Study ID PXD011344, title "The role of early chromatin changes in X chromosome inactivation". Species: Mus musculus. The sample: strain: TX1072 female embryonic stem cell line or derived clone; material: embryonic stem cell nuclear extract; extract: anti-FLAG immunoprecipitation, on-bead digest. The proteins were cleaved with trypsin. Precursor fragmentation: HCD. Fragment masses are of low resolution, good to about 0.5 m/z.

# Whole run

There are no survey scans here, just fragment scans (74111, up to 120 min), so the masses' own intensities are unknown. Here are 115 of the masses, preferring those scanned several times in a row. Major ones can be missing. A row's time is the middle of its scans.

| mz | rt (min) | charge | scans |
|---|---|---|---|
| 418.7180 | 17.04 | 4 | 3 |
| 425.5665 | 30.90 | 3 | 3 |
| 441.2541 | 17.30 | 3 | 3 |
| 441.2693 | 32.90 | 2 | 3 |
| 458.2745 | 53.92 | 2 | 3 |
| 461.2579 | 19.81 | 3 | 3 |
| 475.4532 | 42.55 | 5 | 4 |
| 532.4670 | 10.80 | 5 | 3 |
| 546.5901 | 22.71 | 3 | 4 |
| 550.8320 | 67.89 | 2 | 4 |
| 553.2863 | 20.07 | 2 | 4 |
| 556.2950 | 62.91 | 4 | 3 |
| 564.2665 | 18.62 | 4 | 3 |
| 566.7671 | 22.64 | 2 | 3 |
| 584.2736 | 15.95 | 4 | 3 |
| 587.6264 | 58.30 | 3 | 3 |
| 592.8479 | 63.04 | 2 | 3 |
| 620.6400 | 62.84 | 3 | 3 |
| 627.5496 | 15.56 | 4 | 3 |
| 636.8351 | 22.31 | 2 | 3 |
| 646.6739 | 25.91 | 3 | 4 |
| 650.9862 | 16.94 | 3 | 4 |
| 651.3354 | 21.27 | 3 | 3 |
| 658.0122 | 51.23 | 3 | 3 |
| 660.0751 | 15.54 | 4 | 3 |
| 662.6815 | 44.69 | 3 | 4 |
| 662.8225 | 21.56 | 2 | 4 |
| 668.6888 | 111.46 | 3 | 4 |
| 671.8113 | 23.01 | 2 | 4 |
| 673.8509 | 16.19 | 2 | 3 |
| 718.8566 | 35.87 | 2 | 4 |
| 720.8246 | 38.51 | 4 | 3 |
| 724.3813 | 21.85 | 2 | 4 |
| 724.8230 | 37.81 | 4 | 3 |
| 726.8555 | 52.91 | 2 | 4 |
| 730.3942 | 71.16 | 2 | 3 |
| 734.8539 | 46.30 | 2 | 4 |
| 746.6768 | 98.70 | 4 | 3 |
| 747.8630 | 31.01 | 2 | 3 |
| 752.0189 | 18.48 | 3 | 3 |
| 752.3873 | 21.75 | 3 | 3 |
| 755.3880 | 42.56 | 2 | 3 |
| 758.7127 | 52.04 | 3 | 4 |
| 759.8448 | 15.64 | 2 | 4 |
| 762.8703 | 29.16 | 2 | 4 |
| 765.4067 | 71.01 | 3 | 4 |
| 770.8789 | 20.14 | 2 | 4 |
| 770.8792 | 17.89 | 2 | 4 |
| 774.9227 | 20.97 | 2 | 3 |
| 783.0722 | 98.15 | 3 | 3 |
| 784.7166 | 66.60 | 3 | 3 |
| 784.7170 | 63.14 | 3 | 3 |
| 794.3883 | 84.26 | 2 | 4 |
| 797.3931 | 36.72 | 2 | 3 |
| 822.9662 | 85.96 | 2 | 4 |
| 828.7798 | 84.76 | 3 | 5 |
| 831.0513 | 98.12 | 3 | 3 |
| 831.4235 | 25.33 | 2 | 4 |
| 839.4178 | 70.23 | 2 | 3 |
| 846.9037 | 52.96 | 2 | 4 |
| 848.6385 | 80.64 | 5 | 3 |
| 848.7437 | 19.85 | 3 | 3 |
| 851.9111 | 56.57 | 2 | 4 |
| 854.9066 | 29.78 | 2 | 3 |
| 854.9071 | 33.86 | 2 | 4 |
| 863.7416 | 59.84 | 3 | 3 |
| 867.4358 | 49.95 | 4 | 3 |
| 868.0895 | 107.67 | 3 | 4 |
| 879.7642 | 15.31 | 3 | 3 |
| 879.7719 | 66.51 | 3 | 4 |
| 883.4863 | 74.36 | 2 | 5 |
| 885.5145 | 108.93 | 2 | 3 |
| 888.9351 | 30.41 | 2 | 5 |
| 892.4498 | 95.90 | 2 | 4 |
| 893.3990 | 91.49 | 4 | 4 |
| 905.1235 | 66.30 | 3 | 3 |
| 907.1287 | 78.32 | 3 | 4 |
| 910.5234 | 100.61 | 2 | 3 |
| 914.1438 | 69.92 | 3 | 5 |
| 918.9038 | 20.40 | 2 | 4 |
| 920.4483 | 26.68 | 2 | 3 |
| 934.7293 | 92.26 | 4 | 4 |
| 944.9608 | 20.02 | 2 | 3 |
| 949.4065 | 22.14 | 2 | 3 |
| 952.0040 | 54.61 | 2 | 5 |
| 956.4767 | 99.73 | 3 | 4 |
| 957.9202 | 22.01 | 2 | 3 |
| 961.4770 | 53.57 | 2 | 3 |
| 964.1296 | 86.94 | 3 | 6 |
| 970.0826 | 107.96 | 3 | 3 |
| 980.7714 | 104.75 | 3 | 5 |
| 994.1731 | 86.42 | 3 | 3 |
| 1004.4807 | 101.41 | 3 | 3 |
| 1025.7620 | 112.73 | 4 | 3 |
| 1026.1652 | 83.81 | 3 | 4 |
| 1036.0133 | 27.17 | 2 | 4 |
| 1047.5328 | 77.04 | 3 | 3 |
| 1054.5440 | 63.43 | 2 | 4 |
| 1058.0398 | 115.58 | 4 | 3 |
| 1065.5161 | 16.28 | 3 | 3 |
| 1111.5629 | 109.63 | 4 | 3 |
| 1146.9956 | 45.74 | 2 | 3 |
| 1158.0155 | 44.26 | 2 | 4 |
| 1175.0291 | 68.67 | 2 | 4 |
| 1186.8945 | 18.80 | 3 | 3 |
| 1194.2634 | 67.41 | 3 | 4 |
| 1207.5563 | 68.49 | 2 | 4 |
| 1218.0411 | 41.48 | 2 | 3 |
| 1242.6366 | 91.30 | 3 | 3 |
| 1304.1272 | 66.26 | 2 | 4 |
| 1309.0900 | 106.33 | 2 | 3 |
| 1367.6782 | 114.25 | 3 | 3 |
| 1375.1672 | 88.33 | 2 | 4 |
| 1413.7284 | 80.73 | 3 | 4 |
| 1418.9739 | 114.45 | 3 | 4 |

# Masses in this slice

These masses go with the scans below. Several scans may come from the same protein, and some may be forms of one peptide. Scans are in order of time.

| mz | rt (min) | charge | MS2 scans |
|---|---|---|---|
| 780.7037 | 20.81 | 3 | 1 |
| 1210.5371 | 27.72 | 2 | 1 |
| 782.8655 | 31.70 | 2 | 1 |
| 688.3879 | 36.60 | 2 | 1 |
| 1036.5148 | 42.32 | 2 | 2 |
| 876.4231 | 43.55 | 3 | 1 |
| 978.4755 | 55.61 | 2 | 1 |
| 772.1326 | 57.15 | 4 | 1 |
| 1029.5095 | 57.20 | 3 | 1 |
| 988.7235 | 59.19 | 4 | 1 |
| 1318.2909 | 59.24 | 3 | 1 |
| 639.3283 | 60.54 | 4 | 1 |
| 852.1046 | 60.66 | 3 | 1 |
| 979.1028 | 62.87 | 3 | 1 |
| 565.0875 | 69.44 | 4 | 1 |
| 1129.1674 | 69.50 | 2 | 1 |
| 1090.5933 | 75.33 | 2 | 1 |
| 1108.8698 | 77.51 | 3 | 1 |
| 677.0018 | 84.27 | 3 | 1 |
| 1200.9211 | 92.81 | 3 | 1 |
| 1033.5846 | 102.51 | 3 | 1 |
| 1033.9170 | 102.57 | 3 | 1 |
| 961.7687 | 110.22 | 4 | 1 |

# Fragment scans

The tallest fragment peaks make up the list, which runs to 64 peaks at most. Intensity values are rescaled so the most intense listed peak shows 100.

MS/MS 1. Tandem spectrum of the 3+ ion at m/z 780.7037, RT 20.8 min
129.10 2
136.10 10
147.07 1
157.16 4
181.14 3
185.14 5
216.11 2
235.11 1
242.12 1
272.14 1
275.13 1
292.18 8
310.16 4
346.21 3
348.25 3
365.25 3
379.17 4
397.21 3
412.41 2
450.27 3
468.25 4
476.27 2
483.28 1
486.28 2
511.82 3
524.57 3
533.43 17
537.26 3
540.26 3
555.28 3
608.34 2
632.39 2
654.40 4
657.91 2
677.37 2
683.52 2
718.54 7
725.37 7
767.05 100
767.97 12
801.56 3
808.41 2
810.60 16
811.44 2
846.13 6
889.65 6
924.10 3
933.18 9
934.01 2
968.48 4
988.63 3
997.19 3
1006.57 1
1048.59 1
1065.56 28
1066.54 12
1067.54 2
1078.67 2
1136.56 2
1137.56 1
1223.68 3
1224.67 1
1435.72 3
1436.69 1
Fragment assignments: 136.10 [imm(Y)], 185.14 [b2], 346.21 [y4], 348.25 [b3], 476.27 [b4], 483.28 [y5], 533.43 [y12²⁺], 540.26 [y6], 654.40 [y7], 718.54 [y16²⁺], 725.37 [y8], 767.05 [y17²⁺], 801.56 [y18-H2O²⁺], 808.41 [b8], 810.60 [y18²⁺], 846.13 [y19²⁺], 889.65 [y20²⁺], 924.10 [y21-H2O²⁺], 933.18 [y21²⁺], 968.48 [y11], 997.19 [y22²⁺], 1065.56 [y12], 1066.54 [y12 iso1], 1136.56 [y13], 1137.56 [y13 iso1], 1223.68 [y14], 1224.67 [y14 iso1], 1435.72 [y16], 1436.69 [y16 iso1]
Ranking:
* IAYQSSASPPDSAPGSVANGHGGGR (99%)
Protein: Ubiquitin-associated protein 2 (Ubap2, Q91VX2)

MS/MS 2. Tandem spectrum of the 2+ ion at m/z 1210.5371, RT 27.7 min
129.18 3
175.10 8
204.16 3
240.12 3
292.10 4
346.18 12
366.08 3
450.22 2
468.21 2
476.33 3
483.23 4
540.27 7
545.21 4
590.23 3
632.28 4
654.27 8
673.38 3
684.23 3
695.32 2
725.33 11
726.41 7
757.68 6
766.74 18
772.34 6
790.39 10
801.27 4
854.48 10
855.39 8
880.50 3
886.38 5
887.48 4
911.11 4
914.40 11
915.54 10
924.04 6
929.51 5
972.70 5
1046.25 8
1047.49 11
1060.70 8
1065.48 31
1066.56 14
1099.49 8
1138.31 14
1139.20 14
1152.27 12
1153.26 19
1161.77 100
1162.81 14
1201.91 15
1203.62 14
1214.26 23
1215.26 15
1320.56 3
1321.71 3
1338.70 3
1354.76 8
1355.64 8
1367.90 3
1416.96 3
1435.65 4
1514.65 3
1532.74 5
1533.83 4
Against scan 1, this peptide measures about 79.97 Da heavier. The peaks in common include scan 1's b4, y4, y5, y6, y7, y8, y12 and y17²⁺. Moved by the same mass, divided by the ion's charge: that scan's y20²⁺ to 929.51.
Fragment assignments: 175.10 [y1], 346.18 [y4], 476.33 [b4], 483.23 [y5], 540.27 [y6], 545.21 [b5-H2O], 632.28 [b6-H2O], 654.27 [y7], 725.33 [y8], 766.74 [y17²⁺], 790.39 [b8-H3PO4], 801.27 [y18-H3PO4²⁺], 880.50 [y20-H3PO4²⁺], 924.04 [y21-H3PO4²⁺], 929.51 [y20²⁺], 1046.25 [b23-H3PO4²⁺], 1047.49 [y12-H2O], 1065.48 [y12], 1066.56 [y12 iso1], 1099.49 [b11-H3PO4], 1161.77 [parent-H3PO4²⁺], 1320.56 [y15-H2O], 1321.71 [y15-H2O iso1], 1354.76 [b14-H3PO4], 1355.64 [b13], 1514.65 [y17-H2O], 1532.74 [y17], 1533.83 [y17 iso1]
Ranking:
* IAYQSSAS(+79.97)PPDSAPGSVANGHGGGR (75%)
* IAYQSS(+79.97)ASPPDSAPGSVANGHGGGR (20%)
Same sequence; the site is what is uncertain.
Protein: Ubiquitin-associated protein 2 (Ubap2, Q91VX2)

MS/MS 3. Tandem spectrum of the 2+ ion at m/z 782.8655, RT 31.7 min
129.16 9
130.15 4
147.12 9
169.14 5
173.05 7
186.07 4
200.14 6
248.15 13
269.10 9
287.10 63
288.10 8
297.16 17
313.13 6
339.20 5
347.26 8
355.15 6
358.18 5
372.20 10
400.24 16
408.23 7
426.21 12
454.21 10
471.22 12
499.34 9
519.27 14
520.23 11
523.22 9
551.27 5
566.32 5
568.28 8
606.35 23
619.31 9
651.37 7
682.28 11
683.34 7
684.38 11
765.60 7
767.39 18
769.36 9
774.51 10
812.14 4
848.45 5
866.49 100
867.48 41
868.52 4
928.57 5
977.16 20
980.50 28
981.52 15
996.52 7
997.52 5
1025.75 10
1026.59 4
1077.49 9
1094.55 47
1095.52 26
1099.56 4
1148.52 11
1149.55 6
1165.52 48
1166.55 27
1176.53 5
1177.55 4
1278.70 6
Fragment assignments: 129.16 [y1-H2O], 147.12 [y1], 173.05 [b2], 248.15 [y2], 269.10 [b3-H2O], 287.10 [b3], 347.26 [y3], 372.20 [a4], 400.24 [b4], 454.21 [b5-NH3], 471.22 [b5], 519.27 [y5], 568.28 [b6-NH3], 606.35 [y6], 682.28 [b7-NH3], 769.36 [y7], 848.45 [y8-H2O], 866.49 [y8], 867.48 [y8 iso1], 980.50 [y9], 981.52 [y9 iso1], 1077.49 [y10-NH3], 1094.55 [y10], 1095.52 [y10 iso1], 1148.52 [y11-NH3], 1149.55 [y11-NH3 iso1], 1165.52 [y11], 1166.55 [y11 iso1], 1278.70 [y12]
Ranking:
* DGNLANNPYSGDVTK (99%)
Protein: Ubiquitin-associated protein 2 (Ubap2, Q91VX2)

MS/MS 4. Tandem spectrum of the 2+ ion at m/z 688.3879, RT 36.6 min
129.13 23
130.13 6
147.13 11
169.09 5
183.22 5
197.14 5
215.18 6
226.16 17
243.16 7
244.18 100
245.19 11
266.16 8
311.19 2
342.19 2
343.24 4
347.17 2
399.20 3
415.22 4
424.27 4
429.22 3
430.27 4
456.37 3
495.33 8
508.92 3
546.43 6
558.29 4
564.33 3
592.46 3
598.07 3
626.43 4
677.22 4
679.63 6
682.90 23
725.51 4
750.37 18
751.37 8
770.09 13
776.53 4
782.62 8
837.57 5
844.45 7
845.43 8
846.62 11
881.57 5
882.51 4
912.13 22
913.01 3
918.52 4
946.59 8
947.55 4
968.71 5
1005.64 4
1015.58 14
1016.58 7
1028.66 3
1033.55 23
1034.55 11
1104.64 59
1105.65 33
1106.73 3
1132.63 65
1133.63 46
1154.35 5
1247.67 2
Fragment assignments: 129.13 [y1-H2O], 147.13 [y1], 226.16 [b2 or y2-H2O], 244.18 [y2], 311.19 [a3], 343.24 [y3], 430.27 [y4], 495.33 [b4], 564.33 [a5], 592.46 [b5], 626.43 [y6], 750.37 [b7], 751.37 [b7 iso1], 881.57 [y9], 918.52 [a9], 946.59 [b9], 947.55 [b9 iso1], 1005.64 [a10], 1015.58 [b10-H2O], 1033.55 [b10], 1034.55 [b10 iso1], 1104.64 [a11], 1132.63 [b11], 1133.63 [b11 iso1], 1247.67 [y12-NH3]
Ranking:
* (-17.03)-QNLRPGTPVSVPK (99%)
Protein: GAS2-like protein 3 (Gas2l3, Q3UWW6)

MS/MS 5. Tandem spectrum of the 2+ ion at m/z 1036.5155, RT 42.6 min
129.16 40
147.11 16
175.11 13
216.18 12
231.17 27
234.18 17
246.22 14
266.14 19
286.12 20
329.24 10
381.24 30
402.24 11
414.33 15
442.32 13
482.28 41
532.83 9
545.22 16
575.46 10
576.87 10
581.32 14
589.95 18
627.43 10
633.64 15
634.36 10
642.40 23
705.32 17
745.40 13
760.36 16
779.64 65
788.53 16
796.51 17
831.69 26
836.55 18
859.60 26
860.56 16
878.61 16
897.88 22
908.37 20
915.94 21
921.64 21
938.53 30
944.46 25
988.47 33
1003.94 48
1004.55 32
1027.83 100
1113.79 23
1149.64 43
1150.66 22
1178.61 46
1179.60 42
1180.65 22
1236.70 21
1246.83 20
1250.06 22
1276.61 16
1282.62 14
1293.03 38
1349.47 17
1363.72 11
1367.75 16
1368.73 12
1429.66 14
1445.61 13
Fragment assignments: 129.16 [y1-H2O], 147.11 [y1], 216.18 [y2-H2O], 234.18 [y2], 329.24 [b3], 381.24 [y3], 414.33 [a4], 442.32 [b4], 482.28 [y4], 581.32 [y5], 627.43 [b6], 796.51 [y7], 915.94 [y17²⁺], 938.53 [y9], 1027.83 [parent-H2O²⁺], 1276.61 [b12], 1282.62 [y12], 1363.72 [b13], 1445.61 [y13]
Ranking:
* KLSIGQYDNDAASQVTFSK (99%)
Protein: Tensin-3 (Tns3, Q5SSZ5)

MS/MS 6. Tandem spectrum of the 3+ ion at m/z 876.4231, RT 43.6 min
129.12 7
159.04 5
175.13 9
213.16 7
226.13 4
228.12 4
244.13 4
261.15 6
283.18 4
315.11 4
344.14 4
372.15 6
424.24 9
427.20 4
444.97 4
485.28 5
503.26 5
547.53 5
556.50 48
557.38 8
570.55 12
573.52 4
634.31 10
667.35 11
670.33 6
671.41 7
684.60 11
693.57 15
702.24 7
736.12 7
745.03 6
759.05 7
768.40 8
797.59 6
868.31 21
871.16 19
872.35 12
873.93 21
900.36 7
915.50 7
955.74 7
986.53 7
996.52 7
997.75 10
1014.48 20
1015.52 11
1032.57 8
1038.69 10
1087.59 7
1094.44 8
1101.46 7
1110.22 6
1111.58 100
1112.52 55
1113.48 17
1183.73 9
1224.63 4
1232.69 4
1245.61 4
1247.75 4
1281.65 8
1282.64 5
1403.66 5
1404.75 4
Fragment assignments: 129.12 [y1-H2O], 228.12 [b3-H2O], 261.15 [y2], 315.11 [b4-H2O], 372.15 [b5-H2O], 424.24 [y3], 556.50 [y10²⁺], 667.35 [y6], 693.57 [b17-H2O²⁺], 759.05 [b18²⁺], 768.40 [y7], 900.36 [y18²⁺], 915.50 [b11], 986.53 [a12], 1014.48 [y9], 1015.52 [y9 iso1], 1101.46 [b13], 1111.58 [y10], 1112.52 [y10 iso1], 1224.63 [y11], 1245.61 [b15], 1281.65 [y12], 1282.64 [y12 iso1], 1403.66 [b17], 1404.75 [b17 iso1]
Ranking:
* STGSGPGKGVSVSSGTGLPDMTGSVYNK (90%)
Protein: Ubiquitin-associated protein 2 (Ubap2, Q91VX2)

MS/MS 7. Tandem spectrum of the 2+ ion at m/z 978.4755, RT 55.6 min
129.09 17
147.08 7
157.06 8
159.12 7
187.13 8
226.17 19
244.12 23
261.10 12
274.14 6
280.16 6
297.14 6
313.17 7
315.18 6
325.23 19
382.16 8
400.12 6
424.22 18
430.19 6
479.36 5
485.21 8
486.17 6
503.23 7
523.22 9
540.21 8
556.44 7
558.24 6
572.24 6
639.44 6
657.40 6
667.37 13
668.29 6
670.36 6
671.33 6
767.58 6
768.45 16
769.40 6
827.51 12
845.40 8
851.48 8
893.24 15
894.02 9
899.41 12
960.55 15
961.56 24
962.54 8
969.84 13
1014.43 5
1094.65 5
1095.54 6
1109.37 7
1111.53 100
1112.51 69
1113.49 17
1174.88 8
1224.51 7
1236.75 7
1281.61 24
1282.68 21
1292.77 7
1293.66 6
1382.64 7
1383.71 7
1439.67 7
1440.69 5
Against scan 6, this peptide measures about 671.31 Da lighter. The peaks in common include that scan's y2, y3, y6, y7, y9, y10, y11 and y12. Moved by the same mass: that scan's b11 to 244.12 (b3 here), b13 to 430.19 (b5 here).
Fragment assignments: 129.09 [a2 or y1-H2O], 147.08 [y1], 157.06 [b2], 226.17 [b3-H2O], 244.12 [b3], 261.10 [y2], 315.18 [a4], 325.23 [b4-H2O], 424.22 [y3], 430.19 [b5], 523.22 [y4], 657.40 [b8-H2O], 667.37 [y6], 668.29 [y6 iso1], 768.45 [y7], 769.40 [y7 iso1], 827.51 [b10-H2O], 845.40 [b10], 899.41 [y8], 1014.43 [y9], 1111.53 [y10], 1112.51 [y10 iso1], 1224.51 [y11], 1281.61 [y12], 1282.68 [y12 iso1], 1382.64 [y13], 1383.71 [y13 iso1], 1439.67 [y14], 1440.69 [y14 iso1]
Ranking:
* GVSVSSGTGLPDMTGSVYNK (99%)
Protein: Ubiquitin-associated protein 2 (Ubap2, Q91VX2)

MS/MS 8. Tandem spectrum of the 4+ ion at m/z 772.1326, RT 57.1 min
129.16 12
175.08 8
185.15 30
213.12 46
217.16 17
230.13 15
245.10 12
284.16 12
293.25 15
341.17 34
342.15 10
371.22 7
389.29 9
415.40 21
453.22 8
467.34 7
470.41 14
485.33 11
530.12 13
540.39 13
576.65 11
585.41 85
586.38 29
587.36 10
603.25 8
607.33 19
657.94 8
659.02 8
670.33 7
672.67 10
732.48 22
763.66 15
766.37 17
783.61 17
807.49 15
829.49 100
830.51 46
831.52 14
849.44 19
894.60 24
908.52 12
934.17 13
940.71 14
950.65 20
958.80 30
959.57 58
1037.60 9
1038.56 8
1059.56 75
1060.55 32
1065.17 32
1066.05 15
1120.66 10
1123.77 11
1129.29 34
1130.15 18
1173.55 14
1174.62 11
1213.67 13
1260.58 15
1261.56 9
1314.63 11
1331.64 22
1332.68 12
Fragment assignments: 175.08 [y1], 293.25 [y5²⁺], 415.40 [y7²⁺], 453.22 [b4], 540.39 [b5], 585.41 [y5], 586.38 [y5 iso1], 657.94 [b12²⁺], 732.48 [y6], 829.49 [y7], 830.51 [y7 iso1], 894.60 [b16²⁺], 908.52 [b9], 958.80 [b17²⁺], 1037.60 [b10], 1065.17 [b19²⁺], 1129.29 [b20²⁺], 1314.63 [b12]
Ranking:
* KPQVSPGDVENYKDTEEPDQPFPSLLR (99%)
Protein: Two cell stage variable group member 2C (Tcstv2c, O70517)

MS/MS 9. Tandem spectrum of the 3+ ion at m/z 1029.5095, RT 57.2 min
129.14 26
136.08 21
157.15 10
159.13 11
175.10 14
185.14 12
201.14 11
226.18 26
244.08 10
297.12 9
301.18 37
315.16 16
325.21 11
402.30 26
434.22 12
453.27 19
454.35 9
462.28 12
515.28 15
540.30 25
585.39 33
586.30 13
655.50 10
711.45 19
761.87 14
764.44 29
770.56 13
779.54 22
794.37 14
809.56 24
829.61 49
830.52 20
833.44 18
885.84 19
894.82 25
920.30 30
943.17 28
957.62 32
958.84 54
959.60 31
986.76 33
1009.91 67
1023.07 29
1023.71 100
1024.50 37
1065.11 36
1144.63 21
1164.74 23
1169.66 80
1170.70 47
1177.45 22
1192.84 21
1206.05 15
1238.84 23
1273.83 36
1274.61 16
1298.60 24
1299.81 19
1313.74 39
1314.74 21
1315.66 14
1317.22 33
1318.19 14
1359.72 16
Fragment assignments: 136.08 [imm(Y)], 157.15 [y1-H2O], 175.10 [y1], 201.14 [y3²⁺], 226.18 [b2], 453.27 [b4], 540.30 [b5], 585.39 [y5], 586.30 [y5 iso1], 770.56 [b14-H2O²⁺], 779.54 [b14²⁺], 809.56 [b8], 829.61 [y7], 830.52 [y7 iso1], 894.82 [b16²⁺], 957.62 [y8], 958.84 [b17²⁺], 986.76 [y26³⁺], 1065.11 [b19²⁺], 1169.66 [y10], 1170.70 [y10 iso1], 1177.45 [b21²⁺], 1273.83 [y22²⁺], 1298.60 [y11], 1317.22 [y23²⁺]
Ranking:
* KPQVSPGDVENYKDTEEPDQPFPSLLR with an M+1 precursor (98%)
Protein: Two cell stage variable group member 2C (Tcstv2c, O70517)

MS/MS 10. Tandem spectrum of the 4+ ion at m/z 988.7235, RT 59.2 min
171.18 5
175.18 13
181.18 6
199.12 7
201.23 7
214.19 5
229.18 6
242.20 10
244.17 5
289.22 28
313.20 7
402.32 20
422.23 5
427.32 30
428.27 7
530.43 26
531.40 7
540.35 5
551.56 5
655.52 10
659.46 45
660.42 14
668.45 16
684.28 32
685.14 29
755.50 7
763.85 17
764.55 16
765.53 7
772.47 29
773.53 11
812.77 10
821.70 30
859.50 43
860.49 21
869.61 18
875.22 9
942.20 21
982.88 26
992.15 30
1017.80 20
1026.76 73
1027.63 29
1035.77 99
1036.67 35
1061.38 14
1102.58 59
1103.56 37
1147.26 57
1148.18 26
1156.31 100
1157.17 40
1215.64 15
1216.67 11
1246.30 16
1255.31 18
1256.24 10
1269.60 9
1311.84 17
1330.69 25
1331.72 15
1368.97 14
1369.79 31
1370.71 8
Fragment assignments: 175.18 [y1], 289.22 [y2], 402.32 [y3], 530.43 [y4], 531.40 [y4 iso1], 659.46 [y5], 660.42 [y5 iso1], 755.50 [y6-NH3], 763.85 [b13²⁺], 772.47 [y6], 773.53 [y6 iso1], 821.70 [y14²⁺], 859.50 [y7], 860.49 [y7 iso1], 869.61 [b15²⁺], 942.20 [y17²⁺], 992.15 [b18²⁺], 1035.77 [b19²⁺], 1102.58 [y9], 1103.56 [y9 iso1], 1147.26 [b22-H2O²⁺], 1156.31 [b22²⁺], 1215.64 [y10], 1216.67 [y10 iso1], 1246.30 [b24-H2O²⁺], 1255.31 [b24²⁺], 1269.60 [b11], 1311.84 [b25²⁺], 1330.69 [y11], 1331.72 [y11 iso1], 1368.97 [b26²⁺]
Ranking:
* FQDDRVTNGVHQEPNTGSSPGSPTLDIDQSIEQLNR (99%)
Protein: Tensin-3 (Tns3, Q5SSZ5)

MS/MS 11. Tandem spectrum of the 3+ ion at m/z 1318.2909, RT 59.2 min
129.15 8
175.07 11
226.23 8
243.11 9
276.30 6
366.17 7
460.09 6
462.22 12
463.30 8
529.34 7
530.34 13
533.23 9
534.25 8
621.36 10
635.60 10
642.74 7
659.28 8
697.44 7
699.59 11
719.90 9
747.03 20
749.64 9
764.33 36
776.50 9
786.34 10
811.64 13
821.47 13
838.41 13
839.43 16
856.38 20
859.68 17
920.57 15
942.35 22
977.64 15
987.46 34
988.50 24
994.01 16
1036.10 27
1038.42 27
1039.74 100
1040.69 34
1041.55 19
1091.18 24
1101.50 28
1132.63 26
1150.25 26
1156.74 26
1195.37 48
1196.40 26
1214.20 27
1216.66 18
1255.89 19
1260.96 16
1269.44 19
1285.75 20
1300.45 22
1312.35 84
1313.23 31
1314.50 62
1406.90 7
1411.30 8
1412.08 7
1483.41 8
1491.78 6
Fragment assignments: 175.07 [y1], 276.30 [b2], 530.34 [y4], 635.60 [b11²⁺], 659.28 [y5], 764.33 [b13²⁺], 821.47 [y14²⁺], 920.57 [b16²⁺], 987.46 [y8], 988.50 [y8 iso1], 1036.10 [b19²⁺], 1132.63 [b10], 1150.25 [y32³⁺], 1255.89 [b24²⁺], 1269.44 [b11 or y35³⁺], 1411.30 [y26²⁺]
Ranking:
* FQDDRVTNGVHQ(+0.98)EPNTGSSPGSPTLDIDQSIEQLNR (30%)
* FQDDRVTNGVHQEPN(+0.98)TGSSPGSPTLDIDQSIEQLNR (20%)
* FQDDRVTNGVHQEPNTGSSPGSPTLDIDQ(+0.98)SIEQLNR (20%)
* FQDDRVTN(+0.98)GVHQEPNTGSSPGSPTLDIDQSIEQLNR (10%)
Same sequence; the site is what is uncertain.
Protein: Tensin-3 (Tns3, Q5SSZ5)

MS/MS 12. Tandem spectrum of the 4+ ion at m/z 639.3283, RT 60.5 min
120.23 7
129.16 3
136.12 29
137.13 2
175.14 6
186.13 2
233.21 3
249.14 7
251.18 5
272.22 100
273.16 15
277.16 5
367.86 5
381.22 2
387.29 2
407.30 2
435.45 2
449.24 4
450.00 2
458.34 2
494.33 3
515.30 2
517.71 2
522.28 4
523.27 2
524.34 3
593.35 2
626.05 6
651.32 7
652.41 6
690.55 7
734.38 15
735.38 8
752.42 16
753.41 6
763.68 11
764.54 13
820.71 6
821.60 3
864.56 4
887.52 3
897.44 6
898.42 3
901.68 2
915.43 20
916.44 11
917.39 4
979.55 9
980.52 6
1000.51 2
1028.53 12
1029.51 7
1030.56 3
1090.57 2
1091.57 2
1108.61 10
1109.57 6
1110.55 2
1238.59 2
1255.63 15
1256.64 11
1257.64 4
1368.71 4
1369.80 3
Fragment assignments: 120.23 [imm(F)], 136.12 [imm(Y)], 175.14 [y1], 233.21 [b2-H2O], 251.18 [b2], 272.22 [y2], 387.29 [y3], 407.30 [b4], 458.34 [b8²⁺], 494.33 [a5], 515.30 [y4], 522.28 [b5], 626.05 [y11²⁺], 651.32 [b6], 690.55 [y12²⁺], 734.38 [b7-H2O], 735.38 [b7-H2O iso1], 752.42 [b7], 753.41 [b7 iso1], 763.68 [y13²⁺], 864.56 [y7], 897.44 [b8-H2O], 898.42 [b8-H2O iso1], 915.43 [b8], 916.44 [b8 iso1], 1028.53 [b9], 1029.51 [b9 iso1]
Ranking:
* HIGVDETYLFESEGLVLHKDPR (99%)
Protein: GAS2-like protein 3 (Gas2l3, Q3UWW6)

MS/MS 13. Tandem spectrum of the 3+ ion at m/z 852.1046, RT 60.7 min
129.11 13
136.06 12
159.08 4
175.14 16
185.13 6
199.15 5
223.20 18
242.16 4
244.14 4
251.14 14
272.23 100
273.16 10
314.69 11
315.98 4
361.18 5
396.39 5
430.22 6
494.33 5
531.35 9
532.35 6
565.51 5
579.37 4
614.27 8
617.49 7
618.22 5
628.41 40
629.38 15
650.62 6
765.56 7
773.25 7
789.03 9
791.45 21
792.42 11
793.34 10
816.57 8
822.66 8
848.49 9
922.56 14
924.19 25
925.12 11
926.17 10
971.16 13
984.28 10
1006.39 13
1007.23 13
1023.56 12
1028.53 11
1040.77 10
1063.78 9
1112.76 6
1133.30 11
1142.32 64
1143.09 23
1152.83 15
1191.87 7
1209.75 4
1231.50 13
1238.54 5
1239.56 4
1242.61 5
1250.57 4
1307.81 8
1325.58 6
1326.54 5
Same neutral mass as scan 12, at another charge and at about the same time. Shared peaks include scan 12's b2, b9, y1 and y2.
Fragment assignments: 136.06 [imm(Y)], 175.14 [y1], 223.20 [a2], 251.14 [b2], 272.23 [y2], 494.33 [a5], 765.56 [y6], 1028.53 [b9], 1133.30 [b20-H2O²⁺], 1142.32 [b20²⁺], 1152.83 [y20²⁺], 1250.57 [y11]
Ranking:
* HIGVDETYLFESEGLVLHKDPR (90%)
Protein: GAS2-like protein 3 (Gas2l3, Q3UWW6)

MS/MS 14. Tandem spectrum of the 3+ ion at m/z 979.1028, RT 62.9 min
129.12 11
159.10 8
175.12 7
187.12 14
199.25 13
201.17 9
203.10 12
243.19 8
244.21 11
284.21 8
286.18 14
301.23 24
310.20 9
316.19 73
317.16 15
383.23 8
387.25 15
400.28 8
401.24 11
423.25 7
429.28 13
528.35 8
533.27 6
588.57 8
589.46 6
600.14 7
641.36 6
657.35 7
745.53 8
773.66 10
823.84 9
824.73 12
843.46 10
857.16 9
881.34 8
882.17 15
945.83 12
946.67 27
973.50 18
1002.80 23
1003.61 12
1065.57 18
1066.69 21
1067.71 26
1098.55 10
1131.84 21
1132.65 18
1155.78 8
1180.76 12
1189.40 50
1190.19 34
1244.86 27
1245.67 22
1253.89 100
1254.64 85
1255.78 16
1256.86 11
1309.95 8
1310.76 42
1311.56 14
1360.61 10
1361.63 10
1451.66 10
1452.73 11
Fragment assignments: 129.12 [y1-H2O], 159.10 [imm(W)], 175.12 [a2], 203.10 [b2], 244.21 [y2], 284.21 [y3-NH3], 301.23 [y3], 316.19 [b3], 383.23 [y4-NH3], 400.28 [y4], 401.24 [a4], 429.28 [b4], 528.35 [y5], 657.35 [y6], 773.66 [y14²⁺], 823.84 [y15²⁺], 843.46 [y7], 881.34 [y16²⁺], 945.83 [y17²⁺], 1002.80 [y18²⁺], 1131.84 [y20²⁺], 1189.40 [y21²⁺], 1253.89 [y22²⁺], 1309.95 [y23²⁺], 1360.61 [y12], 1361.63 [a12]
Ranking:
* SDLIEDEELEDTGKGSEDEWEQVGPK with an M+1 precursor (40%)
Protein: Ubiquitin carboxyl-terminal hydrolase 10 (Usp10, P52479), if the peptide is right

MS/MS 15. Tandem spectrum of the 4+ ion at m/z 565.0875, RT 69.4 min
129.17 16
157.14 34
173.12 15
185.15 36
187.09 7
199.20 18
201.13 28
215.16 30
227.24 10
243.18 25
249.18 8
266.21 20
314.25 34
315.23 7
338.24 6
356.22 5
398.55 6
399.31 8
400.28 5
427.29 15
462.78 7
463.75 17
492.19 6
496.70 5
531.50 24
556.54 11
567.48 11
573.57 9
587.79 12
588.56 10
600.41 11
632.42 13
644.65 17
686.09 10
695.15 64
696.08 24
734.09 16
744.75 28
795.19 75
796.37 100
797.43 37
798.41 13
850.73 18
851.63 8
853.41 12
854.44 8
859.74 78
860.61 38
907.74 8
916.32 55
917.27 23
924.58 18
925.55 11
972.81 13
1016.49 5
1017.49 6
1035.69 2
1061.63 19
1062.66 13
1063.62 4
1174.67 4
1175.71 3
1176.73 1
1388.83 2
Fragment assignments: 157.14 [a2 or y1-H2O], 185.15 [b2], 314.25 [b3], 427.29 [b4], 462.78 [y8²⁺], 463.75 [y12³⁺], 496.70 [y13³⁺], 531.50 [y9²⁺], 573.57 [y15³⁺], 587.79 [y10²⁺], 600.41 [y5], 644.65 [y11²⁺], 695.15 [y12²⁺], 744.75 [y13²⁺], 795.19 [y14²⁺], 796.37 [y7], 797.43 [y7 iso1], 850.73 [y15-H2O²⁺], 859.74 [y15²⁺], 916.32 [y16²⁺], 924.58 [y8], 925.55 [y8 iso1], 972.81 [y17²⁺], 1061.63 [y9], 1062.66 [y9 iso1], 1174.67 [y10], 1175.71 [y10 iso1], 1388.83 [y12]
Ranking:
* IAELLETVTLIHKPVSLQPR (99%)
Protein: Ubiquitin carboxyl-terminal hydrolase 10 (Usp10, P52479)

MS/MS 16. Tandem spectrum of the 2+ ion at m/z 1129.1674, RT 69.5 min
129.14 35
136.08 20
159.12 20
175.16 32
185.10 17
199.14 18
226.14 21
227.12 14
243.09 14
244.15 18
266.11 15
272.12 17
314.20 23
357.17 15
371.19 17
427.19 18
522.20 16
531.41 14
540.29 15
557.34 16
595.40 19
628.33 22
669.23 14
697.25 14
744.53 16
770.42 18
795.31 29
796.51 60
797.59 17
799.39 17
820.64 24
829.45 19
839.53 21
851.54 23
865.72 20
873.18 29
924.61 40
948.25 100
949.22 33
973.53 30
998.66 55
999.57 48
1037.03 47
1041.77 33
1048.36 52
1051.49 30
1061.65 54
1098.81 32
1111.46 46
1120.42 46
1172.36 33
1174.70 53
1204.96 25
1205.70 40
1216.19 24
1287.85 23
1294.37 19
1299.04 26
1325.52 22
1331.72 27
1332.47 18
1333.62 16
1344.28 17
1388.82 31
The same neutral mass as scan 15, in a different charge state and at about the same time. Shared peaks include that scan's b3, b4, y7, y8, y9, y10, y12 and y13²⁺.
Fragment assignments: 175.16 [y1], 185.10 [b2], 272.12 [y2], 314.20 [b3], 427.19 [b4], 540.29 [b5], 744.53 [y13²⁺], 770.42 [b7], 796.51 [y7], 797.59 [y7 iso1], 851.54 [b8-H2O], 873.18 [b16²⁺], 924.61 [y8], 1037.03 [y18²⁺], 1061.65 [y9], 1120.42 [parent-H2O²⁺], 1174.70 [y10], 1287.85 [y11], 1388.82 [y12]
Ranking:
* IAELLETVTLIHKPVSLQPR (99%)
Protein: Ubiquitin carboxyl-terminal hydrolase 10 (Usp10, P52479)

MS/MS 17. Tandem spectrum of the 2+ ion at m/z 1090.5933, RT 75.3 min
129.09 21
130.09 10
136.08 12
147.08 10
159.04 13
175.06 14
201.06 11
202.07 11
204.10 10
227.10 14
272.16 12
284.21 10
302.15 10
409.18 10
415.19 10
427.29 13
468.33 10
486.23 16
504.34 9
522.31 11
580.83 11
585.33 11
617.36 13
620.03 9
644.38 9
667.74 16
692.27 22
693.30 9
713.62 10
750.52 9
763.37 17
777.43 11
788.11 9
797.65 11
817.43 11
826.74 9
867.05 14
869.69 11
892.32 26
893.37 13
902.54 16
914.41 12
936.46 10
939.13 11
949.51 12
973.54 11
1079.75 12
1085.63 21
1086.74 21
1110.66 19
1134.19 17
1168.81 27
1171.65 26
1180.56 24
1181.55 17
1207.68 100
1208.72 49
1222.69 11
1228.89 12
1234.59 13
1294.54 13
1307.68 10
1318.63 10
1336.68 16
Fragment assignments: 129.09 [y1-H2O], 147.08 [y1], 272.16 [b3], 486.23 [b5-H2O], 504.34 [b5], 617.36 [b6], 817.43 [y7], 973.54 [b9], 1110.66 [y10], 1207.68 [y11], 1208.72 [y11 iso1], 1336.68 [y12]
Ranking:
* ALSMTLVQEPPPVSTVVHFK (90%)
Protein: Tensin-3 (Tns3, Q5SSZ5)

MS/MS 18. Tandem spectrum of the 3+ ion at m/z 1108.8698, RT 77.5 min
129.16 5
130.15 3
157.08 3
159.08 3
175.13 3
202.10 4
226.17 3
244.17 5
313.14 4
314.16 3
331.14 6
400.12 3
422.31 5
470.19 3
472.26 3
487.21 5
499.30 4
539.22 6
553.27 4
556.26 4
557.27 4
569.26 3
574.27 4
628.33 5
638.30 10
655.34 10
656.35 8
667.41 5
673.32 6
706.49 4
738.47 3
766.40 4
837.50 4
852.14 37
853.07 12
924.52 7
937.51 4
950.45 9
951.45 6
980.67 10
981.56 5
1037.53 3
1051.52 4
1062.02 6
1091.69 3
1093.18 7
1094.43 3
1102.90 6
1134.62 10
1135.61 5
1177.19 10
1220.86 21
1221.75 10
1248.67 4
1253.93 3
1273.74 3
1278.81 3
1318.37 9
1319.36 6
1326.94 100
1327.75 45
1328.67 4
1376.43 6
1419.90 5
Fragment assignments: 157.08 [b2], 226.17 [b3-H2O], 244.17 [b3], 422.31 [y3], 470.19 [b5-NH3], 487.21 [b5], 553.27 [y4], 556.26 [b6-H2O], 574.27 [b6], 655.34 [b7-H2O], 667.41 [y5], 673.32 [b7], 766.40 [y6], 837.50 [y7], 852.14 [y15²⁺], 924.52 [y8], 1037.53 [y9], 1051.52 [b11-H2O], 1093.18 [y19²⁺], 1134.62 [y10], 1135.61 [y10 iso1], 1177.19 [y21²⁺], 1220.86 [y22²⁺], 1248.67 [y11], 1326.94 [y24²⁺], 1376.43 [y25²⁺], 1419.90 [y26²⁺]
Ranking:
* GVSNESVPDSPARTPQPPEMNPLSAVNMFQK (99%)
Protein: a variant or close relative of GAS2-like protein 3 (Gas2l3, Q3UWW6)

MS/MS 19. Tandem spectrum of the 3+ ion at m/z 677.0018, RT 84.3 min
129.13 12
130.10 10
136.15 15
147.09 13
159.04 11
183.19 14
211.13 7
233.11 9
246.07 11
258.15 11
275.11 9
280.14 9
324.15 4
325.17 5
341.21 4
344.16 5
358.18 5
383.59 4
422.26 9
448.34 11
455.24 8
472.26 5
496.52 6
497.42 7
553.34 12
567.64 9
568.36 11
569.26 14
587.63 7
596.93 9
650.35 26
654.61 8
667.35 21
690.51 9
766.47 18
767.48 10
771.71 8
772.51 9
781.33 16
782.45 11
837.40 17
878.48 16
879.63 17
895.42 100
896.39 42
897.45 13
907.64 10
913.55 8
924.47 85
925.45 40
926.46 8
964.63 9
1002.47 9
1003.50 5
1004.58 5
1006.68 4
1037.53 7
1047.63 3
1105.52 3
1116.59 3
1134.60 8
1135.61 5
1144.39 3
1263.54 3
Compared with scan 18, the neutral mass is about 1295.60 Da lighter. Shared peaks include that scan's y3, y4, y5, y6, y7, y8, y9 and y10.
Fragment assignments: 129.13 [y1-H2O], 147.09 [y1], 258.15 [y2-NH3], 275.11 [y2], 422.26 [y3], 448.34 [b8²⁺], 553.34 [y4], 567.64 [y10²⁺], 596.93 [b11²⁺], 650.35 [b6], 667.35 [y5], 690.51 [y12²⁺], 766.47 [y6], 767.48 [y6 iso1], 781.33 [b7], 837.40 [y7], 895.42 [b8], 896.39 [b8 iso1], 924.47 [y8], 925.45 [y8 iso1], 964.63 [y17²⁺], 1037.53 [y9], 1105.52 [b10], 1116.59 [y10-H2O], 1134.60 [y10], 1135.61 [y10 iso1], 1263.54 [b12]
Ranking:
* TPQPPEMNPLSAVNMFQK (99%)
Protein: a variant or close relative of GAS2-like protein 3 (Gas2l3, Q3UWW6)

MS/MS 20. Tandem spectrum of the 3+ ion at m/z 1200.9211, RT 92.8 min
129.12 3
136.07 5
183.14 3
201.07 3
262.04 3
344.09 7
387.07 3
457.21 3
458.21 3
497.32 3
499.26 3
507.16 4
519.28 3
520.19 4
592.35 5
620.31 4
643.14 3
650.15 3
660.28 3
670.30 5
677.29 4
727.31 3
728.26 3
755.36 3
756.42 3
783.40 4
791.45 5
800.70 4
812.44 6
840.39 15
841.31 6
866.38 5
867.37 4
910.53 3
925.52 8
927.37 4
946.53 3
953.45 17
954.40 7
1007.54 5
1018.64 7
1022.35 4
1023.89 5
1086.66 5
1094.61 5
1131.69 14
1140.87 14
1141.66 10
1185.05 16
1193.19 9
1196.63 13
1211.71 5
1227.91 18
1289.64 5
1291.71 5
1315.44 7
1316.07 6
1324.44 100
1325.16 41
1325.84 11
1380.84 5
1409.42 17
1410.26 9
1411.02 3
Fragment assignments: 129.12 [y1-H2O], 136.07 [imm(Y)], 183.14 [a2], 457.21 [b4], 519.28 [y5], 620.31 [b5], 783.40 [b6], 840.39 [b7], 841.31 [b7 iso1], 866.38 [y8], 953.45 [b8], 954.40 [b8 iso1], 1018.64 [b19²⁺], 1094.61 [y10], 1193.19 [y24-H2O²⁺], 1324.44 [y26²⁺], 1380.84 [y27²⁺], 1409.42 [y28²⁺]
Ranking:
* LPMDYYGIPFAAPTALASRDGNLANNPYSGDVTK with an M+1 precursor (60%)
* LPMDYYGIPFAAPTALASRDGN(+0.98)LANNPYSGDVTK (20%)
Deamidation and a 13C precursor both add about 1 Da.
Protein: Ubiquitin-associated protein 2 (Ubap2, Q91VX2), if the peptide is right

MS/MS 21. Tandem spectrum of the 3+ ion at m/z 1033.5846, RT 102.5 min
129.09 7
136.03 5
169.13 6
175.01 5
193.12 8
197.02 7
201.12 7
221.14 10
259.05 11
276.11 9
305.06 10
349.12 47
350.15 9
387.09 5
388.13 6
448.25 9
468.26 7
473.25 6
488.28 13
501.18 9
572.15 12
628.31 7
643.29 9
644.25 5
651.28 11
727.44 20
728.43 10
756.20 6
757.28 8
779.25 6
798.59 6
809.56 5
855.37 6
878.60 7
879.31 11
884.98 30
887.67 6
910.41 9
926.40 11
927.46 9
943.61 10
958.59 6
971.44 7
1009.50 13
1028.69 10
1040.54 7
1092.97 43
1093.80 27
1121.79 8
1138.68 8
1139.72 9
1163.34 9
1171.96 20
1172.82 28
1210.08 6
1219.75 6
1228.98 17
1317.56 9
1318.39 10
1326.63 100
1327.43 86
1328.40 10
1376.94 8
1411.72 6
Fragment assignments: 136.03 [imm(Y)], 175.01 [y1], 193.12 [a2], 221.14 [b2], 349.12 [b3], 350.15 [b3 iso1], 448.25 [b4], 727.44 [y7], 728.43 [y7 iso1], 756.20 [b15²⁺], 757.28 [b7], 884.98 [y26³⁺], 1009.50 [b20²⁺], 1092.97 [y21²⁺], 1138.68 [y11], 1171.96 [y23²⁺], 1317.56 [y26-H2O²⁺], 1326.63 [y26²⁺]
Ranking:
* GYQVPVLGTPSLLGQSLLHGQLIPTTGPVR (90%)
Protein: E3 ubiquitin-protein ligase RBBP6 (Rbbp6, P97868)

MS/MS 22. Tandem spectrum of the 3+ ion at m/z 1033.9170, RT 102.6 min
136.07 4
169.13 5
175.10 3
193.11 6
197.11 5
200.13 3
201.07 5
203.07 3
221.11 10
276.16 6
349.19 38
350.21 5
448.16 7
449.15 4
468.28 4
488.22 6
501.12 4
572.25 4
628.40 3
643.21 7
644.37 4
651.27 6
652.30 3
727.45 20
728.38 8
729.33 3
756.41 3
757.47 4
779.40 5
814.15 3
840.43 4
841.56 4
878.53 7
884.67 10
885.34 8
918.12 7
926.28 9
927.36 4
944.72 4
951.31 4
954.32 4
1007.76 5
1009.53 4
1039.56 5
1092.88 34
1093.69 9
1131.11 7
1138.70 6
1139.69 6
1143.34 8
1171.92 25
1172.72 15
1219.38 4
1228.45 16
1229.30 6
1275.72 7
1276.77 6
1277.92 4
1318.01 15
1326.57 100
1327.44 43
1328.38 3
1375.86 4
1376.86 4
Fragment assignments: 136.07 [imm(Y)], 175.10 [y1], 193.11 [a2], 203.07 [b2-H2O], 221.11 [b2], 349.19 [b3], 350.21 [b3 iso1], 448.16 [b4], 727.45 [y7], 728.38 [y7 iso1], 757.47 [b7], 840.43 [y8], 884.67 [y26³⁺], 1009.53 [b20²⁺], 1092.88 [y21²⁺], 1138.70 [y11], 1143.34 [y22²⁺], 1171.92 [y23²⁺], 1228.45 [y24²⁺], 1275.72 [y12], 1318.01 [y26-NH3²⁺], 1326.57 [y26²⁺], 1375.86 [y27²⁺]
Ranking:
* GYQVPVLGTPSLLGQSLLHGQLIPTTGPVR with an M+1 precursor (85%)
Protein: E3 ubiquitin-protein ligase RBBP6 (Rbbp6, P97868)

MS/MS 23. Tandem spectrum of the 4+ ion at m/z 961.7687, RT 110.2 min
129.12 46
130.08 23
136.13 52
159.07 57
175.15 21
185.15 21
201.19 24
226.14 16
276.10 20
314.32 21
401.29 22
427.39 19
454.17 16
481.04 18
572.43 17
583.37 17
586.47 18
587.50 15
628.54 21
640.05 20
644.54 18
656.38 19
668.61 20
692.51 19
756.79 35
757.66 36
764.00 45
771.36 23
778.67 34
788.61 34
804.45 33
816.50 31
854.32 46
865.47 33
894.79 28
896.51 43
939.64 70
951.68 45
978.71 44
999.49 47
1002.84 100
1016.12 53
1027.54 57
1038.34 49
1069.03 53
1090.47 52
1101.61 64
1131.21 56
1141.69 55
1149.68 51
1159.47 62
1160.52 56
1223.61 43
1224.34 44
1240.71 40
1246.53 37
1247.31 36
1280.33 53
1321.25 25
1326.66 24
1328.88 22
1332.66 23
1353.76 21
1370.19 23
Fragment assignments: 136.13 [imm(Y)], 175.15 [y1], 201.19 [y3²⁺], 226.14 [b2-H2O], 401.29 [y3], 586.47 [b10²⁺], 692.51 [y18³⁺], 764.00 [b13²⁺], 816.50 [y21³⁺ or b7-NH3], 939.64 [b25³⁺], 1002.84 [y17²⁺], 1027.54 [y8], 1038.34 [y18²⁺], 1159.47 [y20²⁺], 1223.61 [y21²⁺], 1280.33 [y22²⁺]
Ranking:
* SREIFLSQPILLELEAPLKICGDIHGQYYDLLR with an M+1 precursor (55%)
Protein: Serine/threonine-protein phosphatase PP1-alpha catalytic subunit (Ppp1ca, P62137) (or a close relative), if the peptide is right

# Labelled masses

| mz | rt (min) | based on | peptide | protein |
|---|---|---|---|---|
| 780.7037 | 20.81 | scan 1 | IAYQSSASPPDSAPGSVANGHGGGR | Ubap2 |
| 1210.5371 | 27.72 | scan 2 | IAYQSSAS(+79.97)PPDSAPGSVANGHGGGR (site uncertain) | Ubap2 |
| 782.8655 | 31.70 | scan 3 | DGNLANNPYSGDVTK | Ubap2 |
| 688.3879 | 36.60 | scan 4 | (-17.03)-QNLRPGTPVSVPK | Gas2l3 |
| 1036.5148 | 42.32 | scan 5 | KLSIGQYDNDAASQVTFSK | Tns3 |
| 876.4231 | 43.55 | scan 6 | STGSGPGKGVSVSSGTGLPDMTGSVYNK | Ubap2 |
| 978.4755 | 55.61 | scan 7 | GVSVSSGTGLPDMTGSVYNK | Ubap2 |
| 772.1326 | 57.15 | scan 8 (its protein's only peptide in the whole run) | KPQVSPGDVENYKDTEEPDQPFPSLLR | Tcstv2c (rests on one peptide) |
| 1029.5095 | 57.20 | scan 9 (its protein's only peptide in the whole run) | KPQVSPGDVENYKDTEEPDQPFPSLLR with an M+1 precursor | Tcstv2c (rests on one peptide) |
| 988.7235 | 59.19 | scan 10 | FQDDRVTNGVHQEPNTGSSPGSPTLDIDQSIEQLNR | Tns3 |
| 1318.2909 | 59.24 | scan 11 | FQDDRVTNGVHQ(+0.98)EPNTGSSPGSPTLDIDQSIEQLNR (site uncertain) | Tns3 |
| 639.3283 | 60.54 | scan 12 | HIGVDETYLFESEGLVLHKDPR | Gas2l3 |
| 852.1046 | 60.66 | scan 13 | HIGVDETYLFESEGLVLHKDPR | Gas2l3 |
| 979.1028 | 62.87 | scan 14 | SDLIEDEELEDTGKGSEDEWEQVGPK with an M+1 precursor (only a guess) | Usp10, if the peptide is right |
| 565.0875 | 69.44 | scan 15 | IAELLETVTLIHKPVSLQPR | Usp10 |
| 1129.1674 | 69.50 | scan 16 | IAELLETVTLIHKPVSLQPR | Usp10 |
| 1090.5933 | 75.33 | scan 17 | ALSMTLVQEPPPVSTVVHFK | Tns3 |
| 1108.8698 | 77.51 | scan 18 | GVSNESVPDSPARTPQPPEMNPLSAVNMFQK | a variant or close relative of Gas2l3 |
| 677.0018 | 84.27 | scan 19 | TPQPPEMNPLSAVNMFQK | a variant or close relative of Gas2l3 |
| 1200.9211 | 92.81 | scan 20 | LPMDYYGIPFAAPTALASRDGNLANNPYSGDVTK with an M+1 precursor (uncertain) | Ubap2, if the peptide is right |
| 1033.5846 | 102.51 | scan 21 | GYQVPVLGTPSLLGQSLLHGQLIPTTGPVR | Rbbp6 |
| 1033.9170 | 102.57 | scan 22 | GYQVPVLGTPSLLGQSLLHGQLIPTTGPVR with an M+1 precursor | Rbbp6 |
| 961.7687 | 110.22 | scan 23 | SREIFLSQPILLELEAPLKICGDIHGQYYDLLR with an M+1 precursor (uncertain) | Ppp1ca (or a close relative), if the peptide is right |

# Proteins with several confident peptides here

- Scans 1, 2, 3, 6 and 7: 4 peptides of Ubiquitin-associated protein 2 (Ubap2, Q91VX2). These scans cover residues 627-651, 868-882 and 1008-1035 of its 1132 residues. Scan 20 may belong here too.
- Scans 4, 12, 13, 18 and 19: 4 peptides of GAS2-like protein 3 (Gas2l3, Q3UWW6) or of its close relatives.
- Scans 5, 10, 11 and 17: 3 peptides of Tensin-3 (Tns3, Q5SSZ5). These scans cover residues 669-704, 767-785 and 1328-1347 of its 1440 residues.